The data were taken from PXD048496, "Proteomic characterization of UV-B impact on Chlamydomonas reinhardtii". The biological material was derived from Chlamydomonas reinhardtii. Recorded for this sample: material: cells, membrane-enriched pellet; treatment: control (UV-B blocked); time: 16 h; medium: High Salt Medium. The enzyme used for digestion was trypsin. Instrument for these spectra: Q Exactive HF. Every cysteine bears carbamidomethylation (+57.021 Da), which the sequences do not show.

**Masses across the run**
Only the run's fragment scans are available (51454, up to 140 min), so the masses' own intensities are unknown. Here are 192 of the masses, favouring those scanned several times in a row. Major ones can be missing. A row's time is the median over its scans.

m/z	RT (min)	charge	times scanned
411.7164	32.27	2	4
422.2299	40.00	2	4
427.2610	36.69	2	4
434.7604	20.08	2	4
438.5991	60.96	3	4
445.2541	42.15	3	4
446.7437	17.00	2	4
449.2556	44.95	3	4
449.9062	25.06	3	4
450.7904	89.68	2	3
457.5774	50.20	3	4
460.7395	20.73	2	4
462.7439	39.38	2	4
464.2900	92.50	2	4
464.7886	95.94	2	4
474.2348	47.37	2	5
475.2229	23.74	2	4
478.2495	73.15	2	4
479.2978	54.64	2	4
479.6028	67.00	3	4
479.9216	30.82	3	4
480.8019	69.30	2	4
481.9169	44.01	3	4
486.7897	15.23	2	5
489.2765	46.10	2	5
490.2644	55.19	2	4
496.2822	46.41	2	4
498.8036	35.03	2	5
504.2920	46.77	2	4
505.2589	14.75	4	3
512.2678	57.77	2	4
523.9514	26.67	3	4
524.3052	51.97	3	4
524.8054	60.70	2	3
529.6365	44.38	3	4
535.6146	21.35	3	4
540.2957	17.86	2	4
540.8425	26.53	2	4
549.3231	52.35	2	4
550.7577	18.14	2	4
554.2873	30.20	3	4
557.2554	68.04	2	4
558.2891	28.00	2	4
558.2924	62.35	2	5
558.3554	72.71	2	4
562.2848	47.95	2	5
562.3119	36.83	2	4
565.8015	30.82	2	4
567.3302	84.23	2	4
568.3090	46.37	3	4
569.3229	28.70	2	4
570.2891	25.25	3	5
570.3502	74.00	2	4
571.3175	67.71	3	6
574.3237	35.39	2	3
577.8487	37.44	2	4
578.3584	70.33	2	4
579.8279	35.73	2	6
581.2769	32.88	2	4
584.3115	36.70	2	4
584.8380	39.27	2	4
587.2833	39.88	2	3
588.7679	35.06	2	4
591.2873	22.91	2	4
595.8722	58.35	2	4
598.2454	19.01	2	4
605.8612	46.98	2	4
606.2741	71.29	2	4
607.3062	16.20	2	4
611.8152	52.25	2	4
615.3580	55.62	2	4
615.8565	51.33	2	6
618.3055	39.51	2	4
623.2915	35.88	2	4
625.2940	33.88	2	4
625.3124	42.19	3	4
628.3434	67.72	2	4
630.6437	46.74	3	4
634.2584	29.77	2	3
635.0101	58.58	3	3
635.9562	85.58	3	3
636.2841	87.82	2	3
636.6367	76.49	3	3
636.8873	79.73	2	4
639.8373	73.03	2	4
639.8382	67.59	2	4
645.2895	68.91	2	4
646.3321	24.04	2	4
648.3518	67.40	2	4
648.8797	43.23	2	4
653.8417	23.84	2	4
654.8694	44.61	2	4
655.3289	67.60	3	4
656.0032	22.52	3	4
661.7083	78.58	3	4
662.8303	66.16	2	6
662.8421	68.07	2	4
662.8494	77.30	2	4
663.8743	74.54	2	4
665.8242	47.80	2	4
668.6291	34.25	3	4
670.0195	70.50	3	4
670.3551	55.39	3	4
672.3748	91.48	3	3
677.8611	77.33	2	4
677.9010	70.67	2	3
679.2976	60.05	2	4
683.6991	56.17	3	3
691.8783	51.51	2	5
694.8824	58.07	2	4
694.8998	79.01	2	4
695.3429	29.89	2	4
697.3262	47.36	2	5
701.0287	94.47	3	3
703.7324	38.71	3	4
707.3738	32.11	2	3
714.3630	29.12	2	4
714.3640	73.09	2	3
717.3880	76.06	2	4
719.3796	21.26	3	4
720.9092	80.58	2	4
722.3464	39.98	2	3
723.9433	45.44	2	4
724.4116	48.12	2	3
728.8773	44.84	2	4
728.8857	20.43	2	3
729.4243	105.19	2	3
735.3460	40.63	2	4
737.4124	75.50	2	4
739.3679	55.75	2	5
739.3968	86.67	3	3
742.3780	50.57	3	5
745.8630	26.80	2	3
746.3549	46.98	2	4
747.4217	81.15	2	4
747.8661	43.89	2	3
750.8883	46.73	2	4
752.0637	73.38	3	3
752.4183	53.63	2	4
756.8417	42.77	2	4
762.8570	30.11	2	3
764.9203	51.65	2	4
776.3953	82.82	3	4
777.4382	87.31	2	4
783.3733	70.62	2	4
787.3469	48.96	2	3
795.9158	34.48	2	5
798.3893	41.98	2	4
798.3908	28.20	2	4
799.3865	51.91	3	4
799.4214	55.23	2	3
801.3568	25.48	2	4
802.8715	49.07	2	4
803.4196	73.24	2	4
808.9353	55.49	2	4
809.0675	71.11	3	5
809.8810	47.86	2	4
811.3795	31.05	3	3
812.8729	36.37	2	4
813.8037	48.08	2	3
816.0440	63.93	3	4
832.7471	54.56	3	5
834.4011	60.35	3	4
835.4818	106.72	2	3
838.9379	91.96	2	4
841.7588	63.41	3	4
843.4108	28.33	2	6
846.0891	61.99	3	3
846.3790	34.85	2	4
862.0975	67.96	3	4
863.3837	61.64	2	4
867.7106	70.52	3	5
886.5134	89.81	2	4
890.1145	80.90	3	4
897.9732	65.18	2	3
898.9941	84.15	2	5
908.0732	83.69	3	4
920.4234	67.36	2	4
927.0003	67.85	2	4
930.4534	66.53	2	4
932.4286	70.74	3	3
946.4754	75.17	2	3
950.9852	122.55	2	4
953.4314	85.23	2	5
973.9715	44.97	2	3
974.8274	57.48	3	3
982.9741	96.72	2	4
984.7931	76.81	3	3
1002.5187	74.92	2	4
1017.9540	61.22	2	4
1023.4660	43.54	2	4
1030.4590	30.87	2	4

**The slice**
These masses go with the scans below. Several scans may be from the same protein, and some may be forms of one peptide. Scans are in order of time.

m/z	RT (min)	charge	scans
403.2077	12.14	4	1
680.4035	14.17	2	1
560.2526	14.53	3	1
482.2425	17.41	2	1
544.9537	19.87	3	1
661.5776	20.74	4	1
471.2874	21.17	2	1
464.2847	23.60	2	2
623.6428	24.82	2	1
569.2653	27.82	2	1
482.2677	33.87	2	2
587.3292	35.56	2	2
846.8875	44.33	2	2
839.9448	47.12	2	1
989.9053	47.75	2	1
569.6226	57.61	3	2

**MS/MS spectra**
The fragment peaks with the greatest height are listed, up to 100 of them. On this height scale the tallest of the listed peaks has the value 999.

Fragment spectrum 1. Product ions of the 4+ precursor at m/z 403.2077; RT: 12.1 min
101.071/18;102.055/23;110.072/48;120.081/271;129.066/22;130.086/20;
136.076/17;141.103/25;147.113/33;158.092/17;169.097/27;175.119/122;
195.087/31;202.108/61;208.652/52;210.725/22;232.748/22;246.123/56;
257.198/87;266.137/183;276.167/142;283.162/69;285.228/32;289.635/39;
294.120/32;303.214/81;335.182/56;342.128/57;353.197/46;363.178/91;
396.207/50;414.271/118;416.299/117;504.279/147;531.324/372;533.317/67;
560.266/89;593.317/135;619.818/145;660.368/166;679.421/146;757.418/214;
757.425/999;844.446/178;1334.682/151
Putative peptide: AGFPAGHQSPEDIKR, probability 99%
Protein: Protein kinase domain-containing protein (CHLRE_11g481000v5, A0A2K3D8P8)
Matched peaks: 101.07 is a2; 102.06 is immonium E; 110.07 is immonium H; 120.08 is immonium F; 129.07 is b2; 158.09 is y1-17; 175.12 is y1; 208.65 is y3^2+; 303.21 is y2; 342.13 is int PED; 363.18 is int PAGH; 416.30 is y3; 531.32 is y4; 660.37 is y5; 757.42 is y6; 844.45 is y7; 1334.68 is y12

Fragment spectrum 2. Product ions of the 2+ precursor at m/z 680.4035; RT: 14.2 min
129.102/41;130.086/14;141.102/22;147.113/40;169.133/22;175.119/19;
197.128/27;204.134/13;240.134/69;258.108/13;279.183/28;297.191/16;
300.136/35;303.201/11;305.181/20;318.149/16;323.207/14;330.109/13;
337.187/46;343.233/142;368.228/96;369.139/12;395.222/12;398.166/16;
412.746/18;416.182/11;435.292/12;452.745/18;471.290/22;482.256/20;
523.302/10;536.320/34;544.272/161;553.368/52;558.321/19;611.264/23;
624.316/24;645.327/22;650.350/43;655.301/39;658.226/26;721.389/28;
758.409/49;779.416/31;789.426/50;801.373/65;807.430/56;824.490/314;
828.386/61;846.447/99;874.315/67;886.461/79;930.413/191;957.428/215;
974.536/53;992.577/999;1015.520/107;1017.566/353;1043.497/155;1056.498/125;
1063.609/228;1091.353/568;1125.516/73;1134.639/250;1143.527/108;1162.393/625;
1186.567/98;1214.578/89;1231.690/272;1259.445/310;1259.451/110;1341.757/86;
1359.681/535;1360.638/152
Putative peptide: KPAAPAPSSPLPVK, probability 99%
Protein: Uncharacterized protein (CHLRE_03g164000v5, A8IFN3)
Matched peaks: 129.10 is y1-18; 130.09 is y1-17; 147.11 is y1; 240.13 is int PAA; 279.18 is b3-18; 297.19 is b3; 337.19 is int PAAP; 343.23 is y3; 368.23 is b4; 395.22 is b9-18^2+; 412.75 is y8^2+; 452.75 is b10^2+; 482.26 is int PSSPL; 523.30 is y11-18^2+; 536.32 is b6; 553.37 is y5; 789.43 is b9-18; 807.43 is b9; 824.49 is y8; 886.46 is b10-18; 992.58 is y10; 1017.57 is b11; 1063.61 is y11; 1134.64 is y12; 1231.69 is y13
Probably co-isolated: MSVIEEQPNGEK, 2+, precursor 680.82. Ions: 318.15 is b3; 544.27 is y5; 801.37 is y7; 930.41 is y8; 1043.50 is y9

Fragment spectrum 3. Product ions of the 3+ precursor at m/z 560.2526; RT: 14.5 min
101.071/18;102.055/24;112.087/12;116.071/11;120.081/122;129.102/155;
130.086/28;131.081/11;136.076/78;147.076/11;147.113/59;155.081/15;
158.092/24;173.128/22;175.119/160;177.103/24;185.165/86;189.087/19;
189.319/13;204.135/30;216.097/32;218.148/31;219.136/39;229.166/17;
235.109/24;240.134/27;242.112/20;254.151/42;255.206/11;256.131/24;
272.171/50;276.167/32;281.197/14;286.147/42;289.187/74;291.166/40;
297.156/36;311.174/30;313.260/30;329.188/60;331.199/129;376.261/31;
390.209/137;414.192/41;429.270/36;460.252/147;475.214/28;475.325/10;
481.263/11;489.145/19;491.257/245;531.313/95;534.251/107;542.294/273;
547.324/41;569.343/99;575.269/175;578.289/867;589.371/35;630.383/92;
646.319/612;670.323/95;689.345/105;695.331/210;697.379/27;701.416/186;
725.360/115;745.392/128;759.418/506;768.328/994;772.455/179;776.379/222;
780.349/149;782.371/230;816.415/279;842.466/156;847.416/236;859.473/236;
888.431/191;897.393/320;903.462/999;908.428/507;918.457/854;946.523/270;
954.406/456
Putative peptide: FREGYDEGFSTSQR, probability 99%
Protein: Putative rRNA methyltransferase (CHLRE_12g529500v5, A0A2K3D4Q6)
Matched peaks: 101.07 is immonium Q; 102.06 is immonium E; 112.09 is immonium R-17; 120.08 is immonium F; 136.08 is immonium Y; 158.09 is y1-17; 175.12 is y1; 286.15 is y2-17; 390.21 is y3; 491.26 is y4; 578.29 is y5; 725.36 is y6; 768.33 is b6; 782.37 is y7; 954.41 is b8

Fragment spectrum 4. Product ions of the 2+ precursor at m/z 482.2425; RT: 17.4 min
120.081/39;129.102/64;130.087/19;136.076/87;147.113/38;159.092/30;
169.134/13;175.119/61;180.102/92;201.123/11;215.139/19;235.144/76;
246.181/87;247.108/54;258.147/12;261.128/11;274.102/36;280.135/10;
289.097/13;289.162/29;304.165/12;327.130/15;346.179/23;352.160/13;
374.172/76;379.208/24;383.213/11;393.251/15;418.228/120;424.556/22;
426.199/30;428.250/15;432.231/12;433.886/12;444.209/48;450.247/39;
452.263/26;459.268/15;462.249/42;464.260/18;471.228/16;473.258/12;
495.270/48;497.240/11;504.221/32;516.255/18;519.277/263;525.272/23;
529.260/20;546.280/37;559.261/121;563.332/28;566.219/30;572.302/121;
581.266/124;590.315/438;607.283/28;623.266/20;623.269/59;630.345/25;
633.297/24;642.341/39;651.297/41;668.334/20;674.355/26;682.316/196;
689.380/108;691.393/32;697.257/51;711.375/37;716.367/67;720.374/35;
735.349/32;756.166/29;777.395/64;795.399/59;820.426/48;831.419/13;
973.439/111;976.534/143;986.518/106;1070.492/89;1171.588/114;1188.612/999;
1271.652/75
Putative peptide: (-17.03)-QYVATGDVK, probability 99%
Protein: Uncharacterized protein (CHLRE_03g164000v5, A8IFN3)
Matched peaks: 129.10 is y1-18; 130.09 is y1-17; 136.08 is immonium Y; 147.11 is y1; 246.18 is y2; 247.11 is a2; 274.10 is int TGD; 346.18 is a3; 374.17 is b3; 418.23 is y4; 519.28 is y5; 572.30 is y6-18; 590.32 is y6; 689.38 is y7

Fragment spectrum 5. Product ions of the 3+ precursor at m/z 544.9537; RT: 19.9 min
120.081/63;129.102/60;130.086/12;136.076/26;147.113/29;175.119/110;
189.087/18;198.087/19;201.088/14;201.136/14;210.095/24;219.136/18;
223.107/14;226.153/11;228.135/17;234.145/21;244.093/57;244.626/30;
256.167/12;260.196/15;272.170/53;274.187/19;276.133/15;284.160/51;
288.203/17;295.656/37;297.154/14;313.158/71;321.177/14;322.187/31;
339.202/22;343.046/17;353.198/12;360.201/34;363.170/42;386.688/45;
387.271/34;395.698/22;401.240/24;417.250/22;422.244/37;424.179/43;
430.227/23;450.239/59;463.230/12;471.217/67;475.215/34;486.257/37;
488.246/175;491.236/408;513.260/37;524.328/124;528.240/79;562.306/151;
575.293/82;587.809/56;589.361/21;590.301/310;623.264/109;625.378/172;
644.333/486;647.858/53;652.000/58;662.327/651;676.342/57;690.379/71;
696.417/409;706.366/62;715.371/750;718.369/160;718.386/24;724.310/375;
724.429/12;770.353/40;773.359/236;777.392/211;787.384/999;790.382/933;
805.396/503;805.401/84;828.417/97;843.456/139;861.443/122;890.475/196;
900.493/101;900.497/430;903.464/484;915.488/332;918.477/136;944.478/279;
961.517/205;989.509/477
Putative peptide: RGYNVQSLAVGPSER, probability 99%
Protein: ACT domain-containing protein (CHLRE_01g055453v5, A0A2K3E8D8)
Matched peaks: 136.08 is immonium Y; 175.12 is y1; 228.14 is int VQ; 244.63 is y4^2+; 295.66 is b5^2+; 471.22 is y4-17; 486.26 is b9-18^2+; 488.25 is y4; 491.24 is b4; 528.24 is y5-17; 562.31 is a5; 590.30 is b5; 644.33 is y6; 715.37 is y7; 718.37 is b6; 787.38 is b7-18; 805.40 is b7; 915.49 is y9; 918.48 is b8; 961.52 is a9; 989.51 is b9

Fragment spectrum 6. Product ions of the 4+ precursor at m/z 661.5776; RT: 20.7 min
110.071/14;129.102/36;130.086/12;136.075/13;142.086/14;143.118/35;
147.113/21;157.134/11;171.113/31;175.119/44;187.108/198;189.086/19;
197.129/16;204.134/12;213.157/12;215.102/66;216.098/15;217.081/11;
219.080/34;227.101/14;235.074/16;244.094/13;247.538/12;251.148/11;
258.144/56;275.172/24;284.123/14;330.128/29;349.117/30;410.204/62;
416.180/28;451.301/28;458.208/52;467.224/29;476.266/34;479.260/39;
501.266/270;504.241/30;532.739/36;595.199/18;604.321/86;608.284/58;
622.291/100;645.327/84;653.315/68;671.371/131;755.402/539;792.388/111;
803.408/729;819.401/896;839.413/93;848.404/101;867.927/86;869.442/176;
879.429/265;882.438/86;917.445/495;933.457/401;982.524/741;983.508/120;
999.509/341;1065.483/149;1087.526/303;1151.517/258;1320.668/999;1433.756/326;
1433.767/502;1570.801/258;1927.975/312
Putative peptide: DVDTNTANEIHPEPKPVDGLPEGAK, probability 90%
Protein: RCC1-like domain-containing protein (CHLRE_12g498450v5, A8JGJ7)
Matched peaks: 110.07 is immonium H; 129.10 is y1-18; 130.09 is y1-17; 147.11 is y1; 187.11 is a2; 215.10 is b2; 258.14 is y3-17; 275.17 is y3; 284.12 is int PEG; 330.13 is b3; 416.18 is int TANE; 501.27 is y5; 671.37 is y7; 982.52 is y10; 999.51 is y19^2+; 1433.77 is y14; 1570.80 is y15

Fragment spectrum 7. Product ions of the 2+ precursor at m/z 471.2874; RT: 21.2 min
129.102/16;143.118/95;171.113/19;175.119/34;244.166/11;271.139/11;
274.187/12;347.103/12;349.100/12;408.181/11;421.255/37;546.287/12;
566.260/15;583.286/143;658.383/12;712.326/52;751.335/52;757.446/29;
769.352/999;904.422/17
Putative peptide: LAVETLAPK, probability 90%
Protein: Putative rRNA methyltransferase (CHLRE_12g529500v5, A0A2K3D4Q6)
Matched peaks: 129.10 is y1-18; 244.17 is y2; 658.38 is y6; 757.45 is y7

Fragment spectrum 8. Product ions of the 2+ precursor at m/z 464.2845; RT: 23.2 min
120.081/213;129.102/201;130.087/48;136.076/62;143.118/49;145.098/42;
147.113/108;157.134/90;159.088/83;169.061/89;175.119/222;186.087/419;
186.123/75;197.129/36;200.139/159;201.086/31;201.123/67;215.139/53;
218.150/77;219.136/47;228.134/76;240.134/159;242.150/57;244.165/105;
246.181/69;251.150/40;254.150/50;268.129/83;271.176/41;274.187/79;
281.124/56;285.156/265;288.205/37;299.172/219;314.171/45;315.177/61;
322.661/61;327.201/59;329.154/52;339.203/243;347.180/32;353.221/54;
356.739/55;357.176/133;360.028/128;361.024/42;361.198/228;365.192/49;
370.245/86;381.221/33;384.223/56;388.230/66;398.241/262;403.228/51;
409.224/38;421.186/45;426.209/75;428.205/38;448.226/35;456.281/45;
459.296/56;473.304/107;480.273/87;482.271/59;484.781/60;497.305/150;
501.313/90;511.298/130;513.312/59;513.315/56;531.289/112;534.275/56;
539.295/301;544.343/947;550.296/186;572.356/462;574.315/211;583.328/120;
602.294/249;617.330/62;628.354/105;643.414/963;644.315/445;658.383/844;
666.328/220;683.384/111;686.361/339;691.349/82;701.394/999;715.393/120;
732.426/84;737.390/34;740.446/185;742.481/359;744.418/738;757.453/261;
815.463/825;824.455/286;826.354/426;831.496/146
Putative peptide: ANVVANLVK, probability 99%
Protein: ACT domain-containing protein (CHLRE_01g055453v5, A0A2K3E8D8)
Matched peaks: 129.10 is y1-18; 130.09 is y1-17; 147.11 is y1; 169.06 is b2-17; 186.09 is b2; 246.18 is y2; 268.13 is b3-17; 285.16 is b3; 299.17 is int ANL; 327.20 is int NLV; 384.22 is b4; 398.24 is int VANL; 456.28 is y4-17; 473.30 is y4; 544.34 is y5; 643.41 is y6; 742.48 is y7
Probably co-isolated: GRDPLFVPCTPK, 3+, precursor 462.91. Ions: 244.17 is y2; 329.15 is b3; 426.21 is b4; 539.30 is b5; 602.29 is y5; 686.36 is b6

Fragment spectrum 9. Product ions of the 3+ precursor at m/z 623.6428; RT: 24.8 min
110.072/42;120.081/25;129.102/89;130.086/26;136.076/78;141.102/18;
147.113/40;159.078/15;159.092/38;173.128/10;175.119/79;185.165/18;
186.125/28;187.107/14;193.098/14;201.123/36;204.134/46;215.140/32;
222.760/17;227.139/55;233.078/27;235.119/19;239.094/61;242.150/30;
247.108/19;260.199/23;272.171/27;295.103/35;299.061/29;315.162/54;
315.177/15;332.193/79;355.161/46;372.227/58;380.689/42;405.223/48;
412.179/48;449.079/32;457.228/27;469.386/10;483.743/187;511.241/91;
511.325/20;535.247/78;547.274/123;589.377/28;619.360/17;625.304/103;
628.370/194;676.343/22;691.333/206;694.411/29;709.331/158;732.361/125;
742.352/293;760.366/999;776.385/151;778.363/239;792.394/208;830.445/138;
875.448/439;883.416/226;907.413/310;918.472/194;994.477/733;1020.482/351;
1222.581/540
Putative peptide: (-17.03)-QRYELSPHVEISDQGK, probability 90%
Protein: Protein kinase domain-containing protein (CHLRE_11g481000v5, A0A2K3D8P8)
Matched peaks: 110.07 is immonium H; 129.10 is y1-18; 130.09 is y1-17; 136.08 is immonium Y; 147.11 is y1; 173.13 is int LS-28; 186.13 is y2-18; 187.11 is y2-17; 201.12 is int LS; 204.13 is y2; 235.12 is int PH; 315.16 is y3-17; 332.19 is y3; 380.69 is b6^2+; 547.27 is b9^2+; 742.35 is b6-18; 760.37 is b6; 776.39 is y7; 792.39 is y14-18^2+; 875.45 is y8; 994.48 is b8; 1222.58 is b10

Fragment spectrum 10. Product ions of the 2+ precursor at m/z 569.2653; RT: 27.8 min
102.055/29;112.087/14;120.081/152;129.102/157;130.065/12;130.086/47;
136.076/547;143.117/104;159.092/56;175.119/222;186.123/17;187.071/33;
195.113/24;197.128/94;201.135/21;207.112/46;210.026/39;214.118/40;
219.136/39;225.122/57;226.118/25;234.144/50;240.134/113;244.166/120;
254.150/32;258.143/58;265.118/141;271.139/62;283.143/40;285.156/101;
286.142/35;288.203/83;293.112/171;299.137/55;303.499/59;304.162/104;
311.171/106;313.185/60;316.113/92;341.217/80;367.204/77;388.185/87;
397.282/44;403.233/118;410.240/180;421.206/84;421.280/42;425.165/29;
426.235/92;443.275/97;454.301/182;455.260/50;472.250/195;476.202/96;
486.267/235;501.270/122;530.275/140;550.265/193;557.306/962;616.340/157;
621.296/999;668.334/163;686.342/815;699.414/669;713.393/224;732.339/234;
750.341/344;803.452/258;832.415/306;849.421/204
Putative peptide: (-17.03)-QLYEAM(+15.99)VER, probability 99%
Protein: DUF3119 family protein (CHLRE_07g323600v5, A8I7F2)
Matched peaks: 102.06 is immonium E; 112.09 is immonium R-17; 136.08 is immonium Y; 175.12 is y1; 197.13 is a2; 207.11 is b2-18; 225.12 is b2; 304.16 is y2; 388.19 is b3; 403.23 is y3; 486.27 is y4-64; 550.27 is y4; 557.31 is y5-64; 621.30 is y5; 686.34 is y6-64; 732.34 is y6-18; 750.34 is y6

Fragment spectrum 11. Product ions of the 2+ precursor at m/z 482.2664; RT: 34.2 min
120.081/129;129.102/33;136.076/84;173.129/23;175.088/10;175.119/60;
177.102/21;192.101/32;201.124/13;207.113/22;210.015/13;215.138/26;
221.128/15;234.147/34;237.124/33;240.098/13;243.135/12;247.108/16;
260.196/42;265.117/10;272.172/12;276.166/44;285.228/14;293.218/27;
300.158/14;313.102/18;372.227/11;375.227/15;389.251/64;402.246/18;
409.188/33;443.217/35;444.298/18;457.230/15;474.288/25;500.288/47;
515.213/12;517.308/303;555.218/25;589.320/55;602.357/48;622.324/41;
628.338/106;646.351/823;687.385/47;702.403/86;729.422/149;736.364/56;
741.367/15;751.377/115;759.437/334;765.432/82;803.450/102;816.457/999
Putative peptide: FGIEQLTR, probability 99%
Protein: ACT domain-containing protein (CHLRE_01g055453v5, A0A2K3E8D8)
Matched peaks: 120.08 is immonium F; 175.12 is y1; 177.10 is a2; 215.14 is int LT; 243.14 is int IE; 276.17 is y2; 300.16 is int GIE; 372.23 is y3-17; 389.25 is y3; 500.29 is y4-17; 517.31 is y4; 628.34 is y5-18; 646.35 is y5; 759.44 is y6; 816.46 is y7

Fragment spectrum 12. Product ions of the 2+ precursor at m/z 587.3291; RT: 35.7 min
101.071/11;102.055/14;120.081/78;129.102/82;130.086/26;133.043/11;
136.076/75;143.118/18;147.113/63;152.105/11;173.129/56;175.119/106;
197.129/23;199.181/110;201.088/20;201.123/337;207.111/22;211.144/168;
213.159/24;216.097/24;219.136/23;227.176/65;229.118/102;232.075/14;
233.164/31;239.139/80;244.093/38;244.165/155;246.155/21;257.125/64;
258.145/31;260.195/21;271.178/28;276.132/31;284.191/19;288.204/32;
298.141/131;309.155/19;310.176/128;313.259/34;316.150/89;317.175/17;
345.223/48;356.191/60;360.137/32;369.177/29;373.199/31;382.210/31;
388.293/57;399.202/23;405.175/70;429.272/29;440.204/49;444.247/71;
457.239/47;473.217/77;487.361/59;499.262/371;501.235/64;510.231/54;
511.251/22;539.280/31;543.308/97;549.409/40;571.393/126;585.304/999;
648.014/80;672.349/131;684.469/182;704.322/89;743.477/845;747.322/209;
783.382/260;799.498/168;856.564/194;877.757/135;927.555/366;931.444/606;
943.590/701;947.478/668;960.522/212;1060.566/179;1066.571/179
Putative peptide: ILFQEVAEPK, probability 99%
Protein: Putative rRNA methyltransferase (CHLRE_12g529500v5, A0A2K3D4Q6)
Matched peaks: 101.07 is immonium Q; 102.06 is immonium E; 120.08 is immonium F; 129.10 is y1-18; 130.09 is y1-17; 147.11 is y1; 199.18 is a2; 227.18 is b2; 244.17 is y2; 444.25 is y4; 543.31 is y5; 672.35 is y6; 783.38 is y7-17; 947.48 is y8; 1060.57 is y9
Probably co-isolated: NEGADILIVAR, 2+, precursor 585.83. Ions: 175.12 is y1; 244.09 is b2; 246.16 is y2; 345.22 is y3; 571.39 is y5; 799.50 is y7; 927.56 is y9

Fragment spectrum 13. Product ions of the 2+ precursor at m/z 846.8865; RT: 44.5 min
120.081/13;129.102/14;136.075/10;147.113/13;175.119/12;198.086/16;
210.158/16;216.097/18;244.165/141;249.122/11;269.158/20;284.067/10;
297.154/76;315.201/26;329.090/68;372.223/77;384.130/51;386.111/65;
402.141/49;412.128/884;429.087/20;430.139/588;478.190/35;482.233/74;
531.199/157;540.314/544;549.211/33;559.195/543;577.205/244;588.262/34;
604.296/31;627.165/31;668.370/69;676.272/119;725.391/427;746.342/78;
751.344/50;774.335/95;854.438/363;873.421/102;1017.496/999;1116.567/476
Putative peptide: CAN(-17.03)TFVYEGGAPAGAPK, probability 75%
Protein: Uncharacterized protein (CHLRE_06g273600v5, A8HVK4), if the peptide is right
Matched peaks: 120.08 is immonium F; 129.10 is y1-18; 136.08 is immonium Y; 147.11 is y1; 244.17 is y2; 249.12 is int TF; 297.15 is int GAPA; 315.20 is y3; 329.09 is b3; 372.22 is y4; 402.14 is a4; 412.13 is b4-18; 430.14 is b4; 540.31 is y6; 549.21 is a5; 559.20 is b5-18; 577.21 is b5; 668.37 is y8; 676.27 is b6; 725.39 is y9; 854.44 is y10; 1017.50 is y11; 1116.57 is y12

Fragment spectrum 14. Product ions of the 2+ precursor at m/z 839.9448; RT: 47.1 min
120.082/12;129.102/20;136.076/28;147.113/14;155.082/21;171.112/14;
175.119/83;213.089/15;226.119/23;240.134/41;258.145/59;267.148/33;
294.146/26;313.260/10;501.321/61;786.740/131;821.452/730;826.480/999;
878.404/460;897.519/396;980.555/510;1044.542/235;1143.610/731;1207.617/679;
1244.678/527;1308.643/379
Putative peptide: VGTLTYM(+15.99)APEVLVNR, probability 99%
Protein: Protein kinase domain-containing protein (CHLRE_11g481000v5, A0A2K3D8P8)
Matched peaks: 129.10 is a2; 136.08 is immonium Y; 175.12 is y1; 240.13 is b3-18; 258.15 is b3; 501.32 is y4; 826.48 is y7; 897.52 is y8; 980.56 is y9-64; 1044.54 is y9; 1143.61 is y10-64; 1207.62 is y10

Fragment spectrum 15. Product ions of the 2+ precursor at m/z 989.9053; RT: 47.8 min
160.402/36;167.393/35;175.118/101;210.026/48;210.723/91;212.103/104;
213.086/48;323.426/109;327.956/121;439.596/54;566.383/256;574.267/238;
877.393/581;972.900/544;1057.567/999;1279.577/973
Putative peptide: (-17.03)-QCPNCGPGTFMATHFDR, probability 90%
Protein: Uncharacterized protein (CHLRE_06g273600v5, A8HVK4)
Matched peaks: 175.12 is y1; 212.10 is int PN; 574.27 is y4; 877.39 is y7; 1279.58 is y11

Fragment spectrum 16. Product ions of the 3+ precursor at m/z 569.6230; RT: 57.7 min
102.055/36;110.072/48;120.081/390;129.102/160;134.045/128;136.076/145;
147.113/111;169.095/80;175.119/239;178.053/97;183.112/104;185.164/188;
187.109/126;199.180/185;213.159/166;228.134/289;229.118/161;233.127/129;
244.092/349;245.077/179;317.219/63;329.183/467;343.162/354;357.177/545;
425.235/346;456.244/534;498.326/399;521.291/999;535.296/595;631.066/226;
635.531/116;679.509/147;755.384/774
Putative peptide: unidentified

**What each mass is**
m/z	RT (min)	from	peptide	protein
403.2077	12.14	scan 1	AGFPAGHQSPEDIKR	Protein kinase domain-containing protein (A0A2K3D8P8)
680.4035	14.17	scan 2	KPAAPAPSSPLPVK	Uncharacterized protein (A8IFN3)
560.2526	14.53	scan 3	FREGYDEGFSTSQR	Putative rRNA methyltransferase (A0A2K3D4Q6)
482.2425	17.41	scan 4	(-17.03)-QYVATGDVK	Uncharacterized protein (A8IFN3)
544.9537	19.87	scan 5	RGYNVQSLAVGPSER	ACT domain-containing protein (A0A2K3E8D8)
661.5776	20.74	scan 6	DVDTNTANEIHPEPKPVDGLPEGAK	RCC1-like domain-containing protein (A8JGJ7)
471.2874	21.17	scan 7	LAVETLAPK	Putative rRNA methyltransferase (A0A2K3D4Q6)
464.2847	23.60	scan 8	ANVVANLVK	ACT domain-containing protein (A0A2K3E8D8)
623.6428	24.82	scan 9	(-17.03)-QRYELSPHVEISDQGK	Protein kinase domain-containing protein (A0A2K3D8P8)
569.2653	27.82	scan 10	(-17.03)-QLYEAM(+15.99)VER	DUF3119 family protein (A8I7F2)
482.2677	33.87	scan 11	FGIEQLTR	ACT domain-containing protein (A0A2K3E8D8)
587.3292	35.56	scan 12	ILFQEVAEPK	Putative rRNA methyltransferase (A0A2K3D4Q6)
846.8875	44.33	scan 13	CAN(-17.03)TFVYEGGAPAGAPK (uncertain)	Uncharacterized protein (A8HVK4), if the peptide is right
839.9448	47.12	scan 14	VGTLTYM(+15.99)APEVLVNR	Protein kinase domain-containing protein (A0A2K3D8P8)
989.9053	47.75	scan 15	(-17.03)-QCPNCGPGTFMATHFDR	Uncharacterized protein (A8HVK4)
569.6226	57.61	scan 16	unassigned	-

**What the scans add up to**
- Scans 1, 9 and 14: 3 peptides of Protein kinase domain-containing protein (CHLRE_11g481000v5, A0A2K3D8P8). These scans cover residues 171-185, 237-252 and 296-310 of its 365 residues.
- Scans 2 and 4: 2 peptides of Uncharacterized protein (CHLRE_03g164000v5, A8IFN3). These scans cover residues 106-119 and 183-191 of its 233 residues.
- Scans 3, 7 and 12: 3 peptides of Putative rRNA methyltransferase (CHLRE_12g529500v5, A0A2K3D4Q6). These scans cover residues 142-150, 214-223 and 241-254 of its 882 residues.
- Scans 5, 8 and 11: 3 peptides of ACT domain-containing protein (CHLRE_01g055453v5, A0A2K3E8D8). These scans cover residues 128-136, 216-223 and 338-352 of its 492 residues.